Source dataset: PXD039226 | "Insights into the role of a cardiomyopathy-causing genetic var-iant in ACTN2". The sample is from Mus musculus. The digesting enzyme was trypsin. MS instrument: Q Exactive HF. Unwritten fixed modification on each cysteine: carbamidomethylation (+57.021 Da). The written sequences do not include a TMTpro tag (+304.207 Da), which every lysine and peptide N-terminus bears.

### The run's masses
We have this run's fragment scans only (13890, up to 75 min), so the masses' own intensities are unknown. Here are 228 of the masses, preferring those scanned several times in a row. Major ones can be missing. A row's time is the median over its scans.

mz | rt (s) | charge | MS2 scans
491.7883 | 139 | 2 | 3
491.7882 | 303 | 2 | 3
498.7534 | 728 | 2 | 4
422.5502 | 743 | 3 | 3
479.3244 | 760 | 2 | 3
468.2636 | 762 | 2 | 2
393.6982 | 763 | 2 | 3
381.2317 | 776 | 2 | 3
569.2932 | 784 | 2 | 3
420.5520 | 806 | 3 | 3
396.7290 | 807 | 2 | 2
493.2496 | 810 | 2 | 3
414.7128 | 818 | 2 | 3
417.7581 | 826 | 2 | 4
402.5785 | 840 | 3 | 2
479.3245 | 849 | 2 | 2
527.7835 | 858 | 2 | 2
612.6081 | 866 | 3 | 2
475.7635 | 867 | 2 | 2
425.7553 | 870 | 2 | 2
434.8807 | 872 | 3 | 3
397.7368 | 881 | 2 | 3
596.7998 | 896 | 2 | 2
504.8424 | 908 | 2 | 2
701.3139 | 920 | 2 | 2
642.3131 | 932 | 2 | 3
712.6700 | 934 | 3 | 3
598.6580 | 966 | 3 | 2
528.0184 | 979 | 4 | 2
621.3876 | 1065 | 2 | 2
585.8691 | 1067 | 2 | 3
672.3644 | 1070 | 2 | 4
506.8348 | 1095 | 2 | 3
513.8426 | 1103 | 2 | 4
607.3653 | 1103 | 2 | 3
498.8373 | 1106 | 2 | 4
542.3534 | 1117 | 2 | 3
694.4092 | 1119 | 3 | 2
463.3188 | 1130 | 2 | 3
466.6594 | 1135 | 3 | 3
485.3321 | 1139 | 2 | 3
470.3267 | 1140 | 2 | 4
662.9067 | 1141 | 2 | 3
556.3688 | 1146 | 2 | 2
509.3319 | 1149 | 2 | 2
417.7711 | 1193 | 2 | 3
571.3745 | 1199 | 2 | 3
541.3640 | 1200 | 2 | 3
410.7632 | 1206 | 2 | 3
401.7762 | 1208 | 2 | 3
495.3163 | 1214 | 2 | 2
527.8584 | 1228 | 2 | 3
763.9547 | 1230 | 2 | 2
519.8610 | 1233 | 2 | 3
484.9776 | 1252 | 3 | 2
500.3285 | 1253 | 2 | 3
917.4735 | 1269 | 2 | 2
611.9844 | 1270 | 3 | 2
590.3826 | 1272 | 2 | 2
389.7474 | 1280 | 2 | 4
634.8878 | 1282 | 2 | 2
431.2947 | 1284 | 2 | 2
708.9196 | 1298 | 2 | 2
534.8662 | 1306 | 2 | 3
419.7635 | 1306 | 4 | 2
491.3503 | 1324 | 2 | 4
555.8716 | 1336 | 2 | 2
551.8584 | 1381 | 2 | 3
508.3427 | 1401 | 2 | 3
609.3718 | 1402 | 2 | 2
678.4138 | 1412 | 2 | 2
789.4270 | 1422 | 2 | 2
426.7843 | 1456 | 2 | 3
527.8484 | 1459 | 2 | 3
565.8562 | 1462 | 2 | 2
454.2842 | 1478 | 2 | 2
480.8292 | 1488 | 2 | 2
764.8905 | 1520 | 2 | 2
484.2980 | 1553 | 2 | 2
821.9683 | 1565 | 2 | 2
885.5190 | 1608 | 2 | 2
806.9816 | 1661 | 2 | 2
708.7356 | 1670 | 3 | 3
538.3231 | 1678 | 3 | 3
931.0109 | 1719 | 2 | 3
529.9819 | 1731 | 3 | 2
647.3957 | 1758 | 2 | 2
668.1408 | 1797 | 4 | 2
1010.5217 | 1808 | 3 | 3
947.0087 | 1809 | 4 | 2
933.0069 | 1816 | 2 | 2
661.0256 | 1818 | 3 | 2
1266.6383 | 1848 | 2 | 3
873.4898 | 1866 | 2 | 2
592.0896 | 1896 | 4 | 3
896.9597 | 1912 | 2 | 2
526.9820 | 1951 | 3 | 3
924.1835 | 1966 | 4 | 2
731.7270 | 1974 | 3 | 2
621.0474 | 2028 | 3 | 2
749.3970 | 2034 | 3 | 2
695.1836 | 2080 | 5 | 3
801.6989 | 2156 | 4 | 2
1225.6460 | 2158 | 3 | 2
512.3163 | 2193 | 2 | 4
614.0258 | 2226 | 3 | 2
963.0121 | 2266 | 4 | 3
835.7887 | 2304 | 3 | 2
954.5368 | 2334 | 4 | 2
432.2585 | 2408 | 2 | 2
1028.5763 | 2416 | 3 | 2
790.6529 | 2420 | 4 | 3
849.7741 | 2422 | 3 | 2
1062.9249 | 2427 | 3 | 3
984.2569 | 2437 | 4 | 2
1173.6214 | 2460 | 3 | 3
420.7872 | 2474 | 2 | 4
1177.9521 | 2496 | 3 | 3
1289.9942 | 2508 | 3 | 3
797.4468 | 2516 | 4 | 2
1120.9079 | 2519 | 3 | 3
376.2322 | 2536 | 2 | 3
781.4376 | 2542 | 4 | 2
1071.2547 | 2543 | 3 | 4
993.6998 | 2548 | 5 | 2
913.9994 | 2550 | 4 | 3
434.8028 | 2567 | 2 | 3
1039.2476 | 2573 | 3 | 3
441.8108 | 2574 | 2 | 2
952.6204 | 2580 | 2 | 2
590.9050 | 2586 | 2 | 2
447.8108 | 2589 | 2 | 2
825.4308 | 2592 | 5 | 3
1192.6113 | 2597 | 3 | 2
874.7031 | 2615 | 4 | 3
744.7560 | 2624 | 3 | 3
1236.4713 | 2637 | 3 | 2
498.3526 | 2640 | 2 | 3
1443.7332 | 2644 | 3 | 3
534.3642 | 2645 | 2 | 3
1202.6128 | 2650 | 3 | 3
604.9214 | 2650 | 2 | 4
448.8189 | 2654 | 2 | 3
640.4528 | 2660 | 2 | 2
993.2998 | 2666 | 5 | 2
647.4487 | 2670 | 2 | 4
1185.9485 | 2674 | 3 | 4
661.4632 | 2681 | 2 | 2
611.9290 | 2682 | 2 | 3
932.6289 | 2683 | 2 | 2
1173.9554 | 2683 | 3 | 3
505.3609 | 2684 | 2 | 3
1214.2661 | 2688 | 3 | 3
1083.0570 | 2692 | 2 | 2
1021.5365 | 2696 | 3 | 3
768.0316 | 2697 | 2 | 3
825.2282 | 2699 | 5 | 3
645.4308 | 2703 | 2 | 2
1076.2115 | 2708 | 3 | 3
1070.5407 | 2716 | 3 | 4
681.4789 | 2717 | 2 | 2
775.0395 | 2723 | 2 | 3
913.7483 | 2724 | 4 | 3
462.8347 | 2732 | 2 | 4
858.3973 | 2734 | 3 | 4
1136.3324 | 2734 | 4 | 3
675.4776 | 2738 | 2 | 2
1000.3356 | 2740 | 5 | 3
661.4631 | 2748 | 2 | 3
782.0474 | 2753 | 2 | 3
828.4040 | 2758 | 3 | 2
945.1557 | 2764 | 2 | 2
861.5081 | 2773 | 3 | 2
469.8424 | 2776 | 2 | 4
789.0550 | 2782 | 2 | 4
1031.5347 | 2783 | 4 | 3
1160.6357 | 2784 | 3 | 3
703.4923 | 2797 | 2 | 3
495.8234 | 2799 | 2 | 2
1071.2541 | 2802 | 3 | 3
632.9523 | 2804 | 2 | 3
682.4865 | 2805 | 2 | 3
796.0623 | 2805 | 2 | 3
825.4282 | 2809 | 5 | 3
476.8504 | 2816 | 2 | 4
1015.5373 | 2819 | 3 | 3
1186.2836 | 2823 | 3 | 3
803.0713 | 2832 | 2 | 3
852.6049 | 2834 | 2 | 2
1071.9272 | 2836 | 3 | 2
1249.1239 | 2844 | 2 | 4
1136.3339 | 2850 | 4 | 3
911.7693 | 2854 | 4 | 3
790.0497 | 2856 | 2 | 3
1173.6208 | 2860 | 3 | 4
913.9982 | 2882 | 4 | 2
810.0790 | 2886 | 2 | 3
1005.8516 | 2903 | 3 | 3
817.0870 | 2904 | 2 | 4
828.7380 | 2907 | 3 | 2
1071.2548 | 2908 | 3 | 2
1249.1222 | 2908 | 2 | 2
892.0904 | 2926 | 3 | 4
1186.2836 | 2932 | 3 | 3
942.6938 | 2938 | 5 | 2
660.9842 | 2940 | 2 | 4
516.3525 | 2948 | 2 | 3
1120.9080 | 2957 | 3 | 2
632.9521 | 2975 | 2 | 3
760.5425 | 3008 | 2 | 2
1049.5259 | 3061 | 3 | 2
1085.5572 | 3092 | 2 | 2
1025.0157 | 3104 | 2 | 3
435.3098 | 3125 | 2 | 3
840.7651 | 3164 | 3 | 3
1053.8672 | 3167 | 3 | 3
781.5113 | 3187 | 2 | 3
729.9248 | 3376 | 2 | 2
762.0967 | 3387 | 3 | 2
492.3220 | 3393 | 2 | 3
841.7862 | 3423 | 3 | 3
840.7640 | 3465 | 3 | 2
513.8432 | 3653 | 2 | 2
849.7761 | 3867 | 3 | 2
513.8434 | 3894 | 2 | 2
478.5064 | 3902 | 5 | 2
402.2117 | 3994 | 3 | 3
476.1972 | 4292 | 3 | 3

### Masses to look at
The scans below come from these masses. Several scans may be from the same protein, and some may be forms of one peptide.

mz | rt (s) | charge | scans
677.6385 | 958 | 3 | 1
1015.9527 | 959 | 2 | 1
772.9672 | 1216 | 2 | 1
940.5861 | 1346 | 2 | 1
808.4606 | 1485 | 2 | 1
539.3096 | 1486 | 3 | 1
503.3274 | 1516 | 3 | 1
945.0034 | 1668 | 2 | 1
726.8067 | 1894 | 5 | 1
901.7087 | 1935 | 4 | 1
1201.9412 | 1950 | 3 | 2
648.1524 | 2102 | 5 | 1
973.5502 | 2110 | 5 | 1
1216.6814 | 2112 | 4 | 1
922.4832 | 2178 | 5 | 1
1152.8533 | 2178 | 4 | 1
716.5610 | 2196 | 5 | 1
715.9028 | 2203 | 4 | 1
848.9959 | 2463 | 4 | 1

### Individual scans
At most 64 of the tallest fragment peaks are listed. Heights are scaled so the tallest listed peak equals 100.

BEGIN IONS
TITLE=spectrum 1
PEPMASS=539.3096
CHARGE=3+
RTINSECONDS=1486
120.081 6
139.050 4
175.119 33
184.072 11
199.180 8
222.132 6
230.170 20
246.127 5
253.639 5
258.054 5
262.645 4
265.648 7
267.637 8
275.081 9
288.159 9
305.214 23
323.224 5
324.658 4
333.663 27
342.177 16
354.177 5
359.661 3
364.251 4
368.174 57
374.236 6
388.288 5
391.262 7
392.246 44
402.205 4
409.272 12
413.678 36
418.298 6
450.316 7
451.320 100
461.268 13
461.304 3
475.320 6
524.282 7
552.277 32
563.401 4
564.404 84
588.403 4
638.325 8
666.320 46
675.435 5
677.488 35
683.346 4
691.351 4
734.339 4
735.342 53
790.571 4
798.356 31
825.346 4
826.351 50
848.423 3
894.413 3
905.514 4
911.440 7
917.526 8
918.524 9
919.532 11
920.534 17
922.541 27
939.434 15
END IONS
Marked peaks:
451.320	y1
564.404	y2
677.488	y3
790.571	y4
392.246	b1
552.277	b2
666.320	b3
826.351	b4
939.434	b5
364.251	a1
524.282	a2
638.325	a3
798.356	a4
911.440	a5
275.081	int CN
305.214	cleaved tag
Peptide call: SCNCLLLK (0.99)

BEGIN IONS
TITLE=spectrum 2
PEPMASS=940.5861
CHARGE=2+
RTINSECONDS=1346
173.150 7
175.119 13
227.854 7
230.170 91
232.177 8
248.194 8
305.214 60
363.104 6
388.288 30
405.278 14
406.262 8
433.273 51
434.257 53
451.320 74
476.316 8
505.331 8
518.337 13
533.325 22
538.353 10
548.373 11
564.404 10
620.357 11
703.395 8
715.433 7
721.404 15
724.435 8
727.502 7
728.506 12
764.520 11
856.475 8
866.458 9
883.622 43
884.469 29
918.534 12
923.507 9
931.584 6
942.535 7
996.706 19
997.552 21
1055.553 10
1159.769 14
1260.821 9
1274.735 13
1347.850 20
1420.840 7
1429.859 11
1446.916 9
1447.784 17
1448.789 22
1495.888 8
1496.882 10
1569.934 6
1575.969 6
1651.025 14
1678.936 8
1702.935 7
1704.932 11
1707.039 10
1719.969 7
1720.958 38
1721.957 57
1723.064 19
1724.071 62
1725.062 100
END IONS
Marked peaks:
451.320	y1
883.622	y2
996.706	y3
1159.769	y4
1260.821	y5
1347.850	y6
1446.916	y7
434.257	b1
533.325	b2
620.357	b3
721.404	b4
884.469	b5
997.552	b6
1429.859	b7
715.433	b7++
703.395	b4-H2O
866.458	b5-H2O
406.262	a1
505.331	a2
856.475	a5
931.584	parent-H2O++
305.214	cleaved tag
Peptide call: EVSTYIKK (0.99)

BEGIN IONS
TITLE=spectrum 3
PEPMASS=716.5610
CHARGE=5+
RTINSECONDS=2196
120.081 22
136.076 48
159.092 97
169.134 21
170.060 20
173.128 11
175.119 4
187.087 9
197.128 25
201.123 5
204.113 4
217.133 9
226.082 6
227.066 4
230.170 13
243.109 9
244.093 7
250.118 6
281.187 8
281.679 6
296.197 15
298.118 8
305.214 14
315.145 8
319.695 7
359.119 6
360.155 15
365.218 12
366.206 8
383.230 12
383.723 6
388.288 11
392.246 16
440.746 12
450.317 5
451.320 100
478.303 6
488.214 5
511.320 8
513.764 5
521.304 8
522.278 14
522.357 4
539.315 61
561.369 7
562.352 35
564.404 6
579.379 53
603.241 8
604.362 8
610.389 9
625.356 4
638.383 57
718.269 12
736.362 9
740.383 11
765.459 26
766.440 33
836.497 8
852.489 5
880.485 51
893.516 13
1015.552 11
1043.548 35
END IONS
Marked peaks:
451.320	y1
579.379	y2
765.459	y3
383.230	y3++
836.497	y4
893.516	y5
392.246	b1
539.315	b2
638.383	b3
766.440	b4
880.485	b5
1043.548	b6
561.369	y2-H2O
562.352	y2-NH3
281.679	y2-NH3++
521.304	b2-H2O
511.320	a2
610.389	a3
852.489	a5
1015.552	a6
169.134	int PV-CO
173.128	int SI-CO
197.128	int PV
201.123	int SI
243.109	int QN
244.093	int DQ
296.197	int PVV
315.145	int WQ
359.119	int DQD
360.155	int DPF
488.214	int PFDQ
603.241	int PFDQD
625.356	int PVVSIE
718.269	int PFDQDD
120.081	Imm-F
136.076	Imm-Y
159.092	Imm-W
305.214	cleaved tag
Peptide call: SFVQNYPVVSIEDPFDQDDWGAWQK (0.90)

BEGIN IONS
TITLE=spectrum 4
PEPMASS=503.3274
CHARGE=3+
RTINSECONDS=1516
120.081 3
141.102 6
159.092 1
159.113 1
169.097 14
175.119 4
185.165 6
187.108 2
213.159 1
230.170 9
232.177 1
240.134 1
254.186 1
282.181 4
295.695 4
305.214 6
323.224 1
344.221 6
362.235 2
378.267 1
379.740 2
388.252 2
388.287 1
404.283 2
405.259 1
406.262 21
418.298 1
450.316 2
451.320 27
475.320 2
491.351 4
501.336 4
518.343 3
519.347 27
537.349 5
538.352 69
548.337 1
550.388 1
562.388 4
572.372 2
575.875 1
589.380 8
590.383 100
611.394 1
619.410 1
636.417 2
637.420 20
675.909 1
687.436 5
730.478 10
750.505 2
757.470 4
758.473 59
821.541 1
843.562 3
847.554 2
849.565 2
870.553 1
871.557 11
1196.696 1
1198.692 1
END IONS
Marked peaks:
451.320	y1
538.352	y2
637.420	y3
750.505	y4
821.541	y5
406.262	b1
519.347	b2
590.383	b3
687.436	b4
758.473	b5
871.557	b6
619.410	y3-H2O
501.336	b2-H2O
572.372	b3-H2O
378.267	a1
491.351	a2
562.388	a3
730.478	a5
843.562	a6
141.102	int AP-CO
159.113	int VS-CO
169.097	int AP
185.165	int LV-CO
187.108	int VS
213.159	int LV
240.134	int APA
282.181	int IAP
305.214	cleaved tag
Peptide call: TIAPALVSK (0.99)

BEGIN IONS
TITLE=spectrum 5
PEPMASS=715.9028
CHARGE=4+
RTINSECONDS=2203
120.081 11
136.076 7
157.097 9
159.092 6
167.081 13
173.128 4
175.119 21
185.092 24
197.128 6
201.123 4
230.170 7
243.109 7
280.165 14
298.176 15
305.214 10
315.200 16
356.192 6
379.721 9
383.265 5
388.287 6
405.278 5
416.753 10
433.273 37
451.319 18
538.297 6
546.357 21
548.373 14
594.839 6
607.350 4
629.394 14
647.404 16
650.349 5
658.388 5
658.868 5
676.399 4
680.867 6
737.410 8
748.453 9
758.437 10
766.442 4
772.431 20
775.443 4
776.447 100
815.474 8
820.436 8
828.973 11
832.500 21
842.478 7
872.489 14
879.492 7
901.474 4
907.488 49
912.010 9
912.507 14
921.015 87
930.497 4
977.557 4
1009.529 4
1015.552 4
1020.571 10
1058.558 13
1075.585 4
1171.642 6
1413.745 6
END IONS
Marked peaks:
175.119	y1
832.500	y7
416.753	y7++
1075.585	y10
538.297	y10++
594.839	y11++
658.868	y12++
772.431	y14++
828.973	y15++
872.489	y16++
921.015	y17++
977.557	y18++
433.273	b1
546.357	b2
647.404	b3
776.447	b4
907.488	b5
1020.571	b6
815.474	y7-NH3
930.497	y8-NH3
1058.558	y10-NH3
1171.642	y11-NH3
650.349	y12-NH3++
1413.745	y13-NH3
912.010	y17-H2O++
912.507	y17-NH3++
629.394	b3-H2O
758.437	b4-H2O
405.278	a1
748.453	a4
879.492	a5
157.097	int PS-CO
167.081	int PS-H2O
173.128	int SI-CO
185.092	int PS
201.123	int SI
243.109	int NQ
280.165	int LPS-H2O
298.176	int LPS
356.192	int LNQ
305.214	cleaved tag
Peptide call: QLTEMLPSILNQLGADSLTSLRR (0.99)

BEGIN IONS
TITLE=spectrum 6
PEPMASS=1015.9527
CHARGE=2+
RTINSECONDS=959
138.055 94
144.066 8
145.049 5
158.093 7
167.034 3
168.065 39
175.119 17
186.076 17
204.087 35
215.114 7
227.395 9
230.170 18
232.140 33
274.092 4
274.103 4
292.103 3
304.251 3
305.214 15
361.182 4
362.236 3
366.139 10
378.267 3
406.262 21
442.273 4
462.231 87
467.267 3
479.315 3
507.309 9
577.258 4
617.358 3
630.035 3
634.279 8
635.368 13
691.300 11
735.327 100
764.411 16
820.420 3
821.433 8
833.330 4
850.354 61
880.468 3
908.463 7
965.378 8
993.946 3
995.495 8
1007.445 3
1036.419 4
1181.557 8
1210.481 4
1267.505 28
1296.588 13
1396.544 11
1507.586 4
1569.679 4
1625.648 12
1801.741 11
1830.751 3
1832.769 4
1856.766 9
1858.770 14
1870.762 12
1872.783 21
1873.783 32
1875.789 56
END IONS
Marked peaks:
175.119	y1
232.140	y2
361.182	y3
462.231	y4
577.258	y5
634.279	y6
735.327	y7
850.354	y8
965.378	y9
1036.419	y10
1210.481	y12
1267.505	y13
1396.544	y14
1625.648	y16
406.262	b1
507.309	b2
635.368	b3
764.411	b4
821.433	b5
908.463	b6
995.495	b7
1181.557	b9
1296.588	b10
1569.679	b13
158.093	y1-NH3
215.114	y2-NH3
833.330	y8-NH3
1507.586	y15-NH3
617.358	b3-H2O
378.267	a1
479.315	a2
880.468	a6
1007.445	parent-NH3++
274.103	int EGS
305.214	cleaved tag
Peptide call: TTQEGSSADDTGDTEGR (0.99)

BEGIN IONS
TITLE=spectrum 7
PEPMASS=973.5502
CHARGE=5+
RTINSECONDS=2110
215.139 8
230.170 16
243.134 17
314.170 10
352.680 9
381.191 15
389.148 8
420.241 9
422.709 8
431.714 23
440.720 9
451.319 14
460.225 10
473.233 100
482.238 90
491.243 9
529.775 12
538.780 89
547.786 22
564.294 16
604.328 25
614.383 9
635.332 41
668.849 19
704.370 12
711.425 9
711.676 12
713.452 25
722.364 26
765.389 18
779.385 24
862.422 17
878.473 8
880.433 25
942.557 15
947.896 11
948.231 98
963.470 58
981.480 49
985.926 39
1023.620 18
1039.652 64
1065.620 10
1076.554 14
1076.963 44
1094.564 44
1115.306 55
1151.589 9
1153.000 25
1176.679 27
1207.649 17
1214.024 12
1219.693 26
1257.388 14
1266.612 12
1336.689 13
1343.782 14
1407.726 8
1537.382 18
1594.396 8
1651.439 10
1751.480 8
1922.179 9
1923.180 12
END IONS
Marked peaks:
451.319	y1
614.383	y2
713.452	y3
1039.652	y12++
948.231	y19+++
985.926	y20+++
1023.620	y21+++
1076.963	y22+++
1115.306	y23+++
1153.000	y24+++
1176.679	y25+++
1219.693	y26+++
1257.388	y27+++
420.241	b1
564.294	b3
635.332	b4
722.364	b5
779.385	b6
880.433	b7
981.480	b8
1094.564	b9
1207.649	b10
1336.689	b11
1407.726	b12
862.422	b7-H2O
963.470	b8-H2O
1076.554	b9-H2O
215.139	int TL
243.134	int LE
314.170	int LEA
389.148	int LDC
Peptide call: DGSASGTTLLEALDCILPPTRPTDKPLRLPLQDVYK (0.99)

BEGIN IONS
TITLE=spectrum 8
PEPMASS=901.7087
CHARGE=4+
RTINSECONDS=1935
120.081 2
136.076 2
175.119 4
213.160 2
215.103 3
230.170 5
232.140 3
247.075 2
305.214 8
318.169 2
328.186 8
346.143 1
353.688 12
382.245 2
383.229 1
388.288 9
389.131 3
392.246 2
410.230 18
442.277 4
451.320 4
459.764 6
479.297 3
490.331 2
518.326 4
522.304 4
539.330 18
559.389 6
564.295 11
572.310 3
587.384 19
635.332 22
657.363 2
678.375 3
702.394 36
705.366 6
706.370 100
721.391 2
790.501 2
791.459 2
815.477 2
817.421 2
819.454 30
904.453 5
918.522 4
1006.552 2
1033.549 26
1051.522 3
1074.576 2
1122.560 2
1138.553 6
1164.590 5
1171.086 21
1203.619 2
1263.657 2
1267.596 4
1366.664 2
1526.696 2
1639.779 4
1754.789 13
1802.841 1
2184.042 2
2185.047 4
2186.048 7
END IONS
Marked peaks:
175.119	y1
232.140	y2
442.277	y4
539.330	y5
702.394	y6
817.421	y7
904.453	y8
1051.522	y9
1138.553	y10
1267.596	y11
1366.664	y12
1526.696	y13
1754.789	y15
1122.560	y17++
1171.086	y18++
392.246	b1
564.295	b3
635.332	b4
706.370	b5
819.454	b6
918.522	b7
1033.549	b8
1164.590	b9
1263.657	b10
522.304	y5-NH3
678.375	a5
791.459	a6
213.160	int IV
215.103	int VD
247.075	int DM
328.186	int IVD
346.143	int VDM
389.131	int PMC
490.331	int GK
587.384	int PGK
815.477	int PGKPM
120.081	Imm-F
136.076	Imm-Y
305.214	cleaved tag
Peptide call: SGDAAIVDMVPGKPMCVESFSDYPPLGR (0.99)

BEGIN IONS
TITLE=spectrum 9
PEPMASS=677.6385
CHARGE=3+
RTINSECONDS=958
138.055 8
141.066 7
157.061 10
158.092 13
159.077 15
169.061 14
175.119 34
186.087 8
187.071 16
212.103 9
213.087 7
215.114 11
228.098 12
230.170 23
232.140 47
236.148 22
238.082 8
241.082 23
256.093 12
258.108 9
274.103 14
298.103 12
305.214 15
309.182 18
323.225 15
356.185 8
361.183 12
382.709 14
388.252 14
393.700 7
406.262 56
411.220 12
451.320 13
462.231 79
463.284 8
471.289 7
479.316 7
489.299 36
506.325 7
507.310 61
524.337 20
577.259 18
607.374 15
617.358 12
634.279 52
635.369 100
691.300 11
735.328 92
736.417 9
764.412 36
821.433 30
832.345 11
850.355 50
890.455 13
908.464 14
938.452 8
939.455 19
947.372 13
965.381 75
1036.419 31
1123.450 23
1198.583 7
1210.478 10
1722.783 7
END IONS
The same neutral mass as scan 6, in a different charge state and at about the same time. Shared peaks include scan 6's y4, y5, y6, y7, y8, y9, y10 and y12.
Marked peaks:
175.119	y1
232.140	y2
361.183	y3
462.231	y4
577.259	y5
634.279	y6
735.328	y7
850.355	y8
965.381	y9
1036.419	y10
1123.450	y11
1210.478	y12
406.262	b1
507.310	b2
635.369	b3
764.412	b4
821.433	b5
908.464	b6
158.092	y1-NH3
215.114	y2-NH3
832.345	y8-H2O
947.372	y9-H2O
489.299	b2-H2O
617.358	b3-H2O
890.455	b6-H2O
479.316	a2
607.374	a3
736.417	a4
141.066	int SA-H2O
159.077	int SA
169.061	int EG-H2O
187.071	int EG
256.093	int EGS-H2O
258.108	int QE
274.103	int EGS
305.214	cleaved tag
Peptide call: TTQEGSSADDTGDTEGR (0.99)

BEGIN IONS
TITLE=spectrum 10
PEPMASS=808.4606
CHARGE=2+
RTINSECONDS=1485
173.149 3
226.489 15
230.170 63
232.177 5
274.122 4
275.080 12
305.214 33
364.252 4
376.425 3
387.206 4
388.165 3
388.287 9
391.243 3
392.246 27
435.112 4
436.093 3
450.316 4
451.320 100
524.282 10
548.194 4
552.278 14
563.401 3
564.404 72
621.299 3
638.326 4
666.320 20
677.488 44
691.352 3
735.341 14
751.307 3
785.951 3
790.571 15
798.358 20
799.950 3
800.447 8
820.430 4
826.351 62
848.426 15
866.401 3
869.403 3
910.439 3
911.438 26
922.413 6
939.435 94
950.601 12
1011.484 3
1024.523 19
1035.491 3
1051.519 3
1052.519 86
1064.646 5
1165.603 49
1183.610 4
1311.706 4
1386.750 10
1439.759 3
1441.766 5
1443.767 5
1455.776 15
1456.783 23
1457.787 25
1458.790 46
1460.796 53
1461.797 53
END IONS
Same neutral mass as scan 1, in a different charge state and at about the same time. Recurring here: that scan's b2, b3, b4, b5, y1, y2, y3 and y4.
Marked peaks:
451.320	y1
564.404	y2
677.488	y3
790.571	y4
950.601	y5
1064.646	y6
392.246	b1
552.278	b2
666.320	b3
826.351	b4
939.435	b5
1052.519	b6
1165.603	b7
922.413	b5-NH3
1035.491	b6-NH3
364.252	a1
524.282	a2
638.326	a3
798.358	a4
911.438	a5
1024.523	a6
799.950	parent-NH3++
274.122	int CL
275.080	int CN
387.206	int CLL
388.165	int NCL
435.112	int CNC
548.194	int CNCL
305.214	cleaved tag
Peptide call: SCNCLLLK (0.99)

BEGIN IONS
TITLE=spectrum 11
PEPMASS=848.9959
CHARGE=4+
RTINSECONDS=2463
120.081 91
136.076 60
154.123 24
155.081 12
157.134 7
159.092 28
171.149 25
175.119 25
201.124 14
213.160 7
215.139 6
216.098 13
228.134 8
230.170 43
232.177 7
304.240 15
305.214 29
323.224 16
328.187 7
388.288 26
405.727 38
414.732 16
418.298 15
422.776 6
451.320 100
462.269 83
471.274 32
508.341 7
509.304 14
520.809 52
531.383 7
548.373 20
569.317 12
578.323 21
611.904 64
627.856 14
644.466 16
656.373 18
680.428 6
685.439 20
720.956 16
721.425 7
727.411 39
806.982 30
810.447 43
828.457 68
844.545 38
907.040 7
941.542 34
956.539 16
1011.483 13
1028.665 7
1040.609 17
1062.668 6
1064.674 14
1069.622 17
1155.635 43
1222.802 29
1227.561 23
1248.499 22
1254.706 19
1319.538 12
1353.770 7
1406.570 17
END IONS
Marked peaks:
451.320	y1
1222.802	y5
611.904	y5++
685.439	y6++
720.956	y7++
806.982	y9++
907.040	y11++
509.304	b2
656.373	b3
727.411	b4
828.457	b5
941.542	b6
1040.609	b7
1155.635	b8
1254.706	b9
1353.770	b10
810.447	b5-H2O
201.124	int SL
213.160	int LV
215.139	int TL
216.098	int QS
228.134	int VQ
328.187	int LVD
120.081	Imm-F
305.214	cleaved tag
Peptide call: GFFATLVDVVVQSLGDAFPELKK (0.99)
Likely also present: LLIAELAISACEFMFEETR (3+), giving y1 175.119, b2 531.383, b3 644.466, b5 844.545, b7 1028.665, y9 1248.499, y10 1319.538, y11 1406.570

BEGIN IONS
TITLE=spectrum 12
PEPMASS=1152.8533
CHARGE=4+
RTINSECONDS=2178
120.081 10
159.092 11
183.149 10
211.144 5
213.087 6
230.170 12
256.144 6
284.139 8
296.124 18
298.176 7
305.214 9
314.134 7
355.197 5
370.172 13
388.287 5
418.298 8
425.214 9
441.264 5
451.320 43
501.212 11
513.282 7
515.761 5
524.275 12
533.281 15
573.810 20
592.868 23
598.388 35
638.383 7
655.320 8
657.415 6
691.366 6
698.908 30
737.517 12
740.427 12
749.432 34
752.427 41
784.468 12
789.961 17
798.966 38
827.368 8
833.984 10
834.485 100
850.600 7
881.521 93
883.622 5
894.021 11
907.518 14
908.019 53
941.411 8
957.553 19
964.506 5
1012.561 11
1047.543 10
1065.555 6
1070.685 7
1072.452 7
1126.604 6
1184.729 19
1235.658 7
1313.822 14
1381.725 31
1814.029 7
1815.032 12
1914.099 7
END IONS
Marked peaks:
451.320	y1
598.388	y2
784.468	y3
881.521	y4
441.264	y4++
1012.561	y5
1126.604	y6
1381.725	y9
691.366	y9++
737.517	b1
850.600	b2
1070.685	b4
1184.729	b5
592.868	b5++
698.908	b7++
749.432	b8++
798.966	b9++
834.485	b10++
1815.032	b11
908.019	b11++
1914.099	b12
957.553	b12++
740.427	b8-H2O++
789.961	b9-H2O++
183.149	int PI-CO
211.144	int PI
213.087	int PD
256.144	int PW-CO
284.139	int PW
296.124	int PDT-H2O
298.176	int PIS
314.134	int PDT
355.197	int PISG
370.172	int PSAN
501.212	int PSANM
655.320	int PISGWN
120.081	Imm-F
159.092	Imm-W
305.214	cleaved tag
Peptide call: KIGYNPDTVAFVPISGWNGDNMLEPSANMPWFK (0.99)

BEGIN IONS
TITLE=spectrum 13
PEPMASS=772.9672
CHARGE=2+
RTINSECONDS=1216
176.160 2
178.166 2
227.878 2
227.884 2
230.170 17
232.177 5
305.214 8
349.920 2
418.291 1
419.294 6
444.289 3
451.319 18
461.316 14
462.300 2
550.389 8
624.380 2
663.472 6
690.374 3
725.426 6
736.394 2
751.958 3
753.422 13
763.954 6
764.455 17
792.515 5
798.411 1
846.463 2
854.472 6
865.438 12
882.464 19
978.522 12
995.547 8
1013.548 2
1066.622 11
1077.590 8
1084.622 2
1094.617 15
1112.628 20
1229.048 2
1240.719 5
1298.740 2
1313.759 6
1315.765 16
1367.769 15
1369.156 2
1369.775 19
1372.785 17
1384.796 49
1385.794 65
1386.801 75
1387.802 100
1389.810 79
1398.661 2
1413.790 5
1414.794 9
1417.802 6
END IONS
Marked peaks:
451.319	y1
550.389	y2
663.472	y3
792.515	y4
1084.622	y6
461.316	b1
624.380	b2
753.422	b3
882.464	b4
995.547	b5
1094.617	b6
736.394	b3-NH3
865.438	b4-NH3
978.522	b5-NH3
1077.590	b6-NH3
725.426	a3
854.472	a4
1066.622	a6
764.455	parent-NH3++
305.214	cleaved tag
Peptide call: RYEEIVK (0.99)

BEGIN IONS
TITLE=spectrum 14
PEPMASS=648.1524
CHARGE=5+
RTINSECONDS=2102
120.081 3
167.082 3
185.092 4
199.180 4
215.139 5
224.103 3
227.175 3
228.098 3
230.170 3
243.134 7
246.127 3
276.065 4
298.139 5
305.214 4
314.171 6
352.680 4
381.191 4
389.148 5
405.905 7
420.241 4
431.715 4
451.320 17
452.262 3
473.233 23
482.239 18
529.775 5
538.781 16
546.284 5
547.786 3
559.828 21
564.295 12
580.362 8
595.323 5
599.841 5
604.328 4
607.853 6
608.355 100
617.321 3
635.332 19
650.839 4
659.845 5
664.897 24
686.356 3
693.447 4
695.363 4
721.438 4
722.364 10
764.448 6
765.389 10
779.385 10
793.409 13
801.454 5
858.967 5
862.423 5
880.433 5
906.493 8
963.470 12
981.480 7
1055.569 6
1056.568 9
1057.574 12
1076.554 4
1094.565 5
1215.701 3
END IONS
Against scan 7, this peptide measures about 1626.99 Da lighter. Recurring here: scan 7's b3, b4, b5, b6, b7, b8, b9 and y1. Moved by the same mass, divided by the ion's charge: that scan's y19+++ to 405.905 (y8+++ here).
Marked peaks:
451.320	y1
764.448	y4
559.828	y7++
1215.701	y8
608.355	y8++
405.905	y8+++
664.897	y9++
721.438	y10++
801.454	y11++
858.967	y12++
420.241	b1
564.295	b3
635.332	b4
722.364	b5
779.385	b6
880.433	b7
981.480	b8
1094.565	b9
452.262	y5-NH3++
599.841	y8-NH3++
546.284	b3-H2O
617.321	b4-H2O
862.423	b7-H2O
963.470	b8-H2O
1076.554	b9-H2O
199.180	int LL-CO
215.139	int TL
227.175	int LL
243.134	int LE
276.065	int DC
314.171	int LEA
389.148	int LDC
305.214	cleaved tag
Peptide call: DGSASGTTLLEALDCILPPTRPTDK (0.99)

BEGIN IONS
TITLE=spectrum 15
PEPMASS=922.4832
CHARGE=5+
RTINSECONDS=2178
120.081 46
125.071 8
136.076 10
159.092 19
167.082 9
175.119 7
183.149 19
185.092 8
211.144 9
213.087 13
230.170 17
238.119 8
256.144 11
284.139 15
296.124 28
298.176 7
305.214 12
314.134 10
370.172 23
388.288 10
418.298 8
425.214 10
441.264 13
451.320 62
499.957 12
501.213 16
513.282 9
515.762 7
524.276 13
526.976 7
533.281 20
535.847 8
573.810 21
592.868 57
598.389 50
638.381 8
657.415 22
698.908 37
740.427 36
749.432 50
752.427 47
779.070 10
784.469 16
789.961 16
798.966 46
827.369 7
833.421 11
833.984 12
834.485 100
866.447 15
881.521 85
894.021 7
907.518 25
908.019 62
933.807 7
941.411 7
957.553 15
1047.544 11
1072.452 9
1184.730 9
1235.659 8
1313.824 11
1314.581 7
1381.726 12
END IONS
Same neutral mass as scan 12, at another charge and at about the same time. The peaks in common include that scan's b11++, b12++, y1, y2, y3, y4, y4++ and y9.
Marked peaks:
451.320	y1
598.389	y2
784.469	y3
881.521	y4
441.264	y4++
1381.726	y9
535.847	b4++
1184.730	b5
592.868	b5++
698.908	b7++
749.432	b8++
798.966	b9++
834.485	b10++
908.019	b11++
957.553	b12++
740.427	b8-H2O++
789.961	b9-H2O++
167.082	int PS-H2O
183.149	int PI-CO
185.092	int PS
211.144	int PI
213.087	int PD
256.144	int PW-CO
284.139	int PW
296.124	int PDT-H2O
298.176	int PIS
314.134	int PDT
370.172	int PSAN
501.213	int PSANM
120.081	Imm-F
136.076	Imm-Y
159.092	Imm-W
305.214	cleaved tag
Peptide call: KIGYNPDTVAFVPISGWNGDNMLEPSANMPWFK (0.90)

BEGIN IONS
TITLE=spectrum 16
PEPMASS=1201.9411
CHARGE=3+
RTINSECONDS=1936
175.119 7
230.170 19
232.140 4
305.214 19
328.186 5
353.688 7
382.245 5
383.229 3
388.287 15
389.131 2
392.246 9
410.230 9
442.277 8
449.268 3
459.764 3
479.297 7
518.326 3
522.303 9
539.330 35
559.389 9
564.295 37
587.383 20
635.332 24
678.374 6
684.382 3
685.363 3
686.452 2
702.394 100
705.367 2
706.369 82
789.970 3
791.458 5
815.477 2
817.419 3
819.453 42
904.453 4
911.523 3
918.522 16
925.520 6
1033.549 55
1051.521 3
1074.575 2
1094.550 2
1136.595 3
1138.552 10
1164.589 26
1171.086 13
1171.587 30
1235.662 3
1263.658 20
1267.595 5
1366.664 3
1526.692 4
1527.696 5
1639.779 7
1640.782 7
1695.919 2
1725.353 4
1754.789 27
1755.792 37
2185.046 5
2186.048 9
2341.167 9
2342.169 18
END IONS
The same neutral mass as scan 8, in a different charge state and at about the same time. Recurring here: that scan's y8, y9, y10, y11, y12, y13, y15 and y18++.
Marked peaks:
175.119	y1
232.140	y2
442.277	y4
539.330	y5
702.394	y6
817.419	y7
904.453	y8
1051.521	y9
1138.552	y10
1267.595	y11
1366.664	y12
1526.692	y13
1754.789	y15
2341.167	y18
1171.086	y18++
392.246	b1
449.268	b2
564.295	b3
635.332	b4
706.369	b5
819.453	b6
918.522	b7
1033.549	b8
1164.589	b9
1263.658	b10
925.520	b13++
522.303	y5-NH3
685.363	y6-NH3
678.374	a5
791.458	a6
1136.595	a9
1235.662	a10
328.186	int IVD
389.131	int PMC
587.383	int PGK
686.452	int VPGK
815.477	int PGKPM
305.214	cleaved tag
1171.587	y18++ M+1
1527.696	y13 M+1
1755.792	y15 M+1
2342.169	y18 M+1
Peptide call: SGDAAIVDMVPGKPMCVESFSDYPPLGR (0.99)

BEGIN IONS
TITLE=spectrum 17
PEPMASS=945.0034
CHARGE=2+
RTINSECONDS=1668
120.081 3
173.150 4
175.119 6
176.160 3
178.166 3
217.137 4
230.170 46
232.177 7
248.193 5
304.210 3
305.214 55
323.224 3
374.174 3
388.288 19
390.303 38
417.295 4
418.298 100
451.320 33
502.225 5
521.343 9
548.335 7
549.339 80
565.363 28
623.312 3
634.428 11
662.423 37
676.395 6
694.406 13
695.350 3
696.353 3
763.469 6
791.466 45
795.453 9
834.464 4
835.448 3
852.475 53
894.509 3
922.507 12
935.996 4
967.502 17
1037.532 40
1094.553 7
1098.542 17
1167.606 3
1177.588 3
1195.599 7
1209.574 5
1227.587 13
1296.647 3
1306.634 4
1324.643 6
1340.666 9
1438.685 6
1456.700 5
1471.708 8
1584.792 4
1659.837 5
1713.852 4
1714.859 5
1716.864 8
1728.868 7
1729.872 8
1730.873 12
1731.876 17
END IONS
Marked peaks:
451.320	y1
565.363	y2
694.406	y3
795.453	y4
852.475	y5
967.502	y6
1098.542	y7
1227.587	y8
1340.666	y9
1471.708	y10
418.298	b1
549.339	b2
662.423	b3
791.466	b4
922.507	b5
1037.532	b6
1094.553	b7
1195.599	b8
1324.643	b9
1438.685	b10
548.335	y2-NH3
676.395	y3-H2O
834.464	y5-H2O
835.448	y5-NH3
1209.574	y8-H2O
1177.588	b8-H2O
1306.634	b9-H2O
390.303	a1
521.343	a2
634.428	a3
763.469	a4
894.509	a5
1167.606	a8
1296.647	a9
935.996	parent-H2O++
374.174	int MIE
305.214	cleaved tag
Peptide call: LMIEMDGTENK (0.99)

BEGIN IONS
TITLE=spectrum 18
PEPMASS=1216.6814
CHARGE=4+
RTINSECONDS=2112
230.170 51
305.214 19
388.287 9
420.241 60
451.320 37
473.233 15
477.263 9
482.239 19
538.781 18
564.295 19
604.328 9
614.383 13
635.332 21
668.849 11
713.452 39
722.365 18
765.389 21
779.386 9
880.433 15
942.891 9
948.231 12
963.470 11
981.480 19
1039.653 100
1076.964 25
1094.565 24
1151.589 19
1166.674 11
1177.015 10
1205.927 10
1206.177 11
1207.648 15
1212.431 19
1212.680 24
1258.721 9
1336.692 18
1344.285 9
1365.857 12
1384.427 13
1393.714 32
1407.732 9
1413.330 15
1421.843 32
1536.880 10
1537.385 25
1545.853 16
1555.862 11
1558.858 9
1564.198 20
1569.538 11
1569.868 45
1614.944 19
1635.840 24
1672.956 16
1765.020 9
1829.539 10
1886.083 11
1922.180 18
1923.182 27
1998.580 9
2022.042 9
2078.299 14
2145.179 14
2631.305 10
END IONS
Same neutral mass as scan 7, in a different charge state and at about the same time. Recurring here: scan 7's b11, b12, y1, y2, y3, y12++, y19+++ and y22+++.
Marked peaks:
451.320	y1
614.383	y2
713.452	y3
1166.674	y7
2078.299	y12
1039.653	y12++
1421.843	y19++
948.231	y19+++
1614.944	y22++
1076.964	y22+++
420.241	b1
477.263	b2
564.295	b3
635.332	b4
722.365	b5
779.386	b6
880.433	b7
981.480	b8
1094.565	b9
1207.648	b10
1336.692	b11
1407.732	b12
1635.840	b14
2022.042	b17
1393.714	b24++
1384.427	b33+++
1413.330	y19-NH3++
963.470	b8-H2O
1212.431	parent-NH3++++
305.214	cleaved tag
1212.680	parent-NH3++++ M+1
Peptide call: DGSASGTTLLEALDCILPPTRPTDKPLRLPLQDVYK (0.98)

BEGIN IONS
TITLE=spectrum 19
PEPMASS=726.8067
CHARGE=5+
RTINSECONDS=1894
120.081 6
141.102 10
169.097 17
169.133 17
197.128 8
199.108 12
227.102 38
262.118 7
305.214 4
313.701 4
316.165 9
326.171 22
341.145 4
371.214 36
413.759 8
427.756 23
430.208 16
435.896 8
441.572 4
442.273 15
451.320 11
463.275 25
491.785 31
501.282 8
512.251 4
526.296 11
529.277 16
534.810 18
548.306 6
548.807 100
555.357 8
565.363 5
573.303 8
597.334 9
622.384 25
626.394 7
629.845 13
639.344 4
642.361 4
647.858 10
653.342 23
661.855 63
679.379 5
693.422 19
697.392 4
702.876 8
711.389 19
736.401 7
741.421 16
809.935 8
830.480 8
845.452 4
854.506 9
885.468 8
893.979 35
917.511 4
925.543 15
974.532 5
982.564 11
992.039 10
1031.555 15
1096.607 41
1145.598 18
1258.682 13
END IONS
Marked peaks:
451.320	y1
565.363	y2
622.384	y3
693.422	y4
830.480	y5
917.511	y6
974.532	y7
1031.555	y8
1145.598	y9
573.303	y9++
1258.682	y10
629.845	y10++
679.379	y11++
736.401	y12++
809.935	y13++
845.452	y14++
893.979	y15++
992.039	y17++
442.273	b1
555.357	b2
626.394	b3
313.701	b3++
741.421	b4
371.214	b4++
854.506	b5
427.756	b5++
925.543	b6
463.275	b6++
982.564	b7
491.785	b7++
1096.607	b8
548.807	b8++
597.334	b9++
661.855	b10++
711.389	b11++
885.468	y15-NH3++
653.342	b10-NH3++
702.876	b11-NH3++
141.102	int PA-CO
169.097	int PA
169.133	int PV-CO
197.128	int PV
199.108	int PE-CO
227.102	int PE
262.118	int FN
316.165	int PAF
326.171	int PEV
341.145	int NPE
430.208	int PAFN
529.277	int PAFNV
642.361	int PAFNVI
120.081	Imm-F
305.214	cleaved tag
Peptide call: HIADLAGNPEVILPVPAFNVINGGSHAGNK (0.99)

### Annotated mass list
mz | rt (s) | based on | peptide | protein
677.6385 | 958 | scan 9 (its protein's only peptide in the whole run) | TTQEGSSADDTGDTEGR | Atrx (rests on one peptide)
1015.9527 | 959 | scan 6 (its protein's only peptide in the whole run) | TTQEGSSADDTGDTEGR | Atrx (rests on one peptide)
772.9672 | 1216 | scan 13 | RYEEIVK | Eef1a1
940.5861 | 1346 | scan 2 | EVSTYIKK | Eef1a1
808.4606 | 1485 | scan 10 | SCNCLLLK | Eno1
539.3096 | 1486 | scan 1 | SCNCLLLK | Eno1
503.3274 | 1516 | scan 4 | TIAPALVSK | Eno1
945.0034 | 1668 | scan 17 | LMIEMDGTENK | Eno1
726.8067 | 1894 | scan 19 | HIADLAGNPEVILPVPAFNVINGGSHAGNK | Eno1
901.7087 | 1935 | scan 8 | SGDAAIVDMVPGKPMCVESFSDYPPLGR | Eef1a1
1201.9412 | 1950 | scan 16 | SGDAAIVDMVPGKPMCVESFSDYPPLGR | Eef1a1
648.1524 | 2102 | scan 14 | DGSASGTTLLEALDCILPPTRPTDK | Eef1a1
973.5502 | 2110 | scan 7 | DGSASGTTLLEALDCILPPTRPTDKPLRLPLQDVYK | Eef1a1
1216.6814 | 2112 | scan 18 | DGSASGTTLLEALDCILPPTRPTDKPLRLPLQDVYK | Eef1a1
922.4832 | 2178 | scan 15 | KIGYNPDTVAFVPISGWNGDNMLEPSANMPWFK | Eef1a1
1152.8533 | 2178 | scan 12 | KIGYNPDTVAFVPISGWNGDNMLEPSANMPWFK | Eef1a1
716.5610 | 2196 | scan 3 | SFVQNYPVVSIEDPFDQDDWGAWQK | Eno1
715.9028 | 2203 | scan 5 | QLTEMLPSILNQLGADSLTSLRR | Btf3
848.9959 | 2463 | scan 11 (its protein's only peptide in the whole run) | GFFATLVDVVVQSLGDAFPELKK | Aars1 (rests on one peptide)

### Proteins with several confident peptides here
- Scans 1, 3, 4, 10, 17 and 19: 5 peptides of Alpha-enolase (Eno1, P17182). These scans cover residues 72-80, 93-103, 133-162, 282-306 and 336-343 of its 434 residues.
- Scans 2, 7, 8, 12, 13, 14, 15, 16 and 18: 6 peptides of Elongation factor 1-alpha 1 (Eef1a1, P10126). These scans cover residues 166-212, 220-255 and 396-423 of its 462 residues.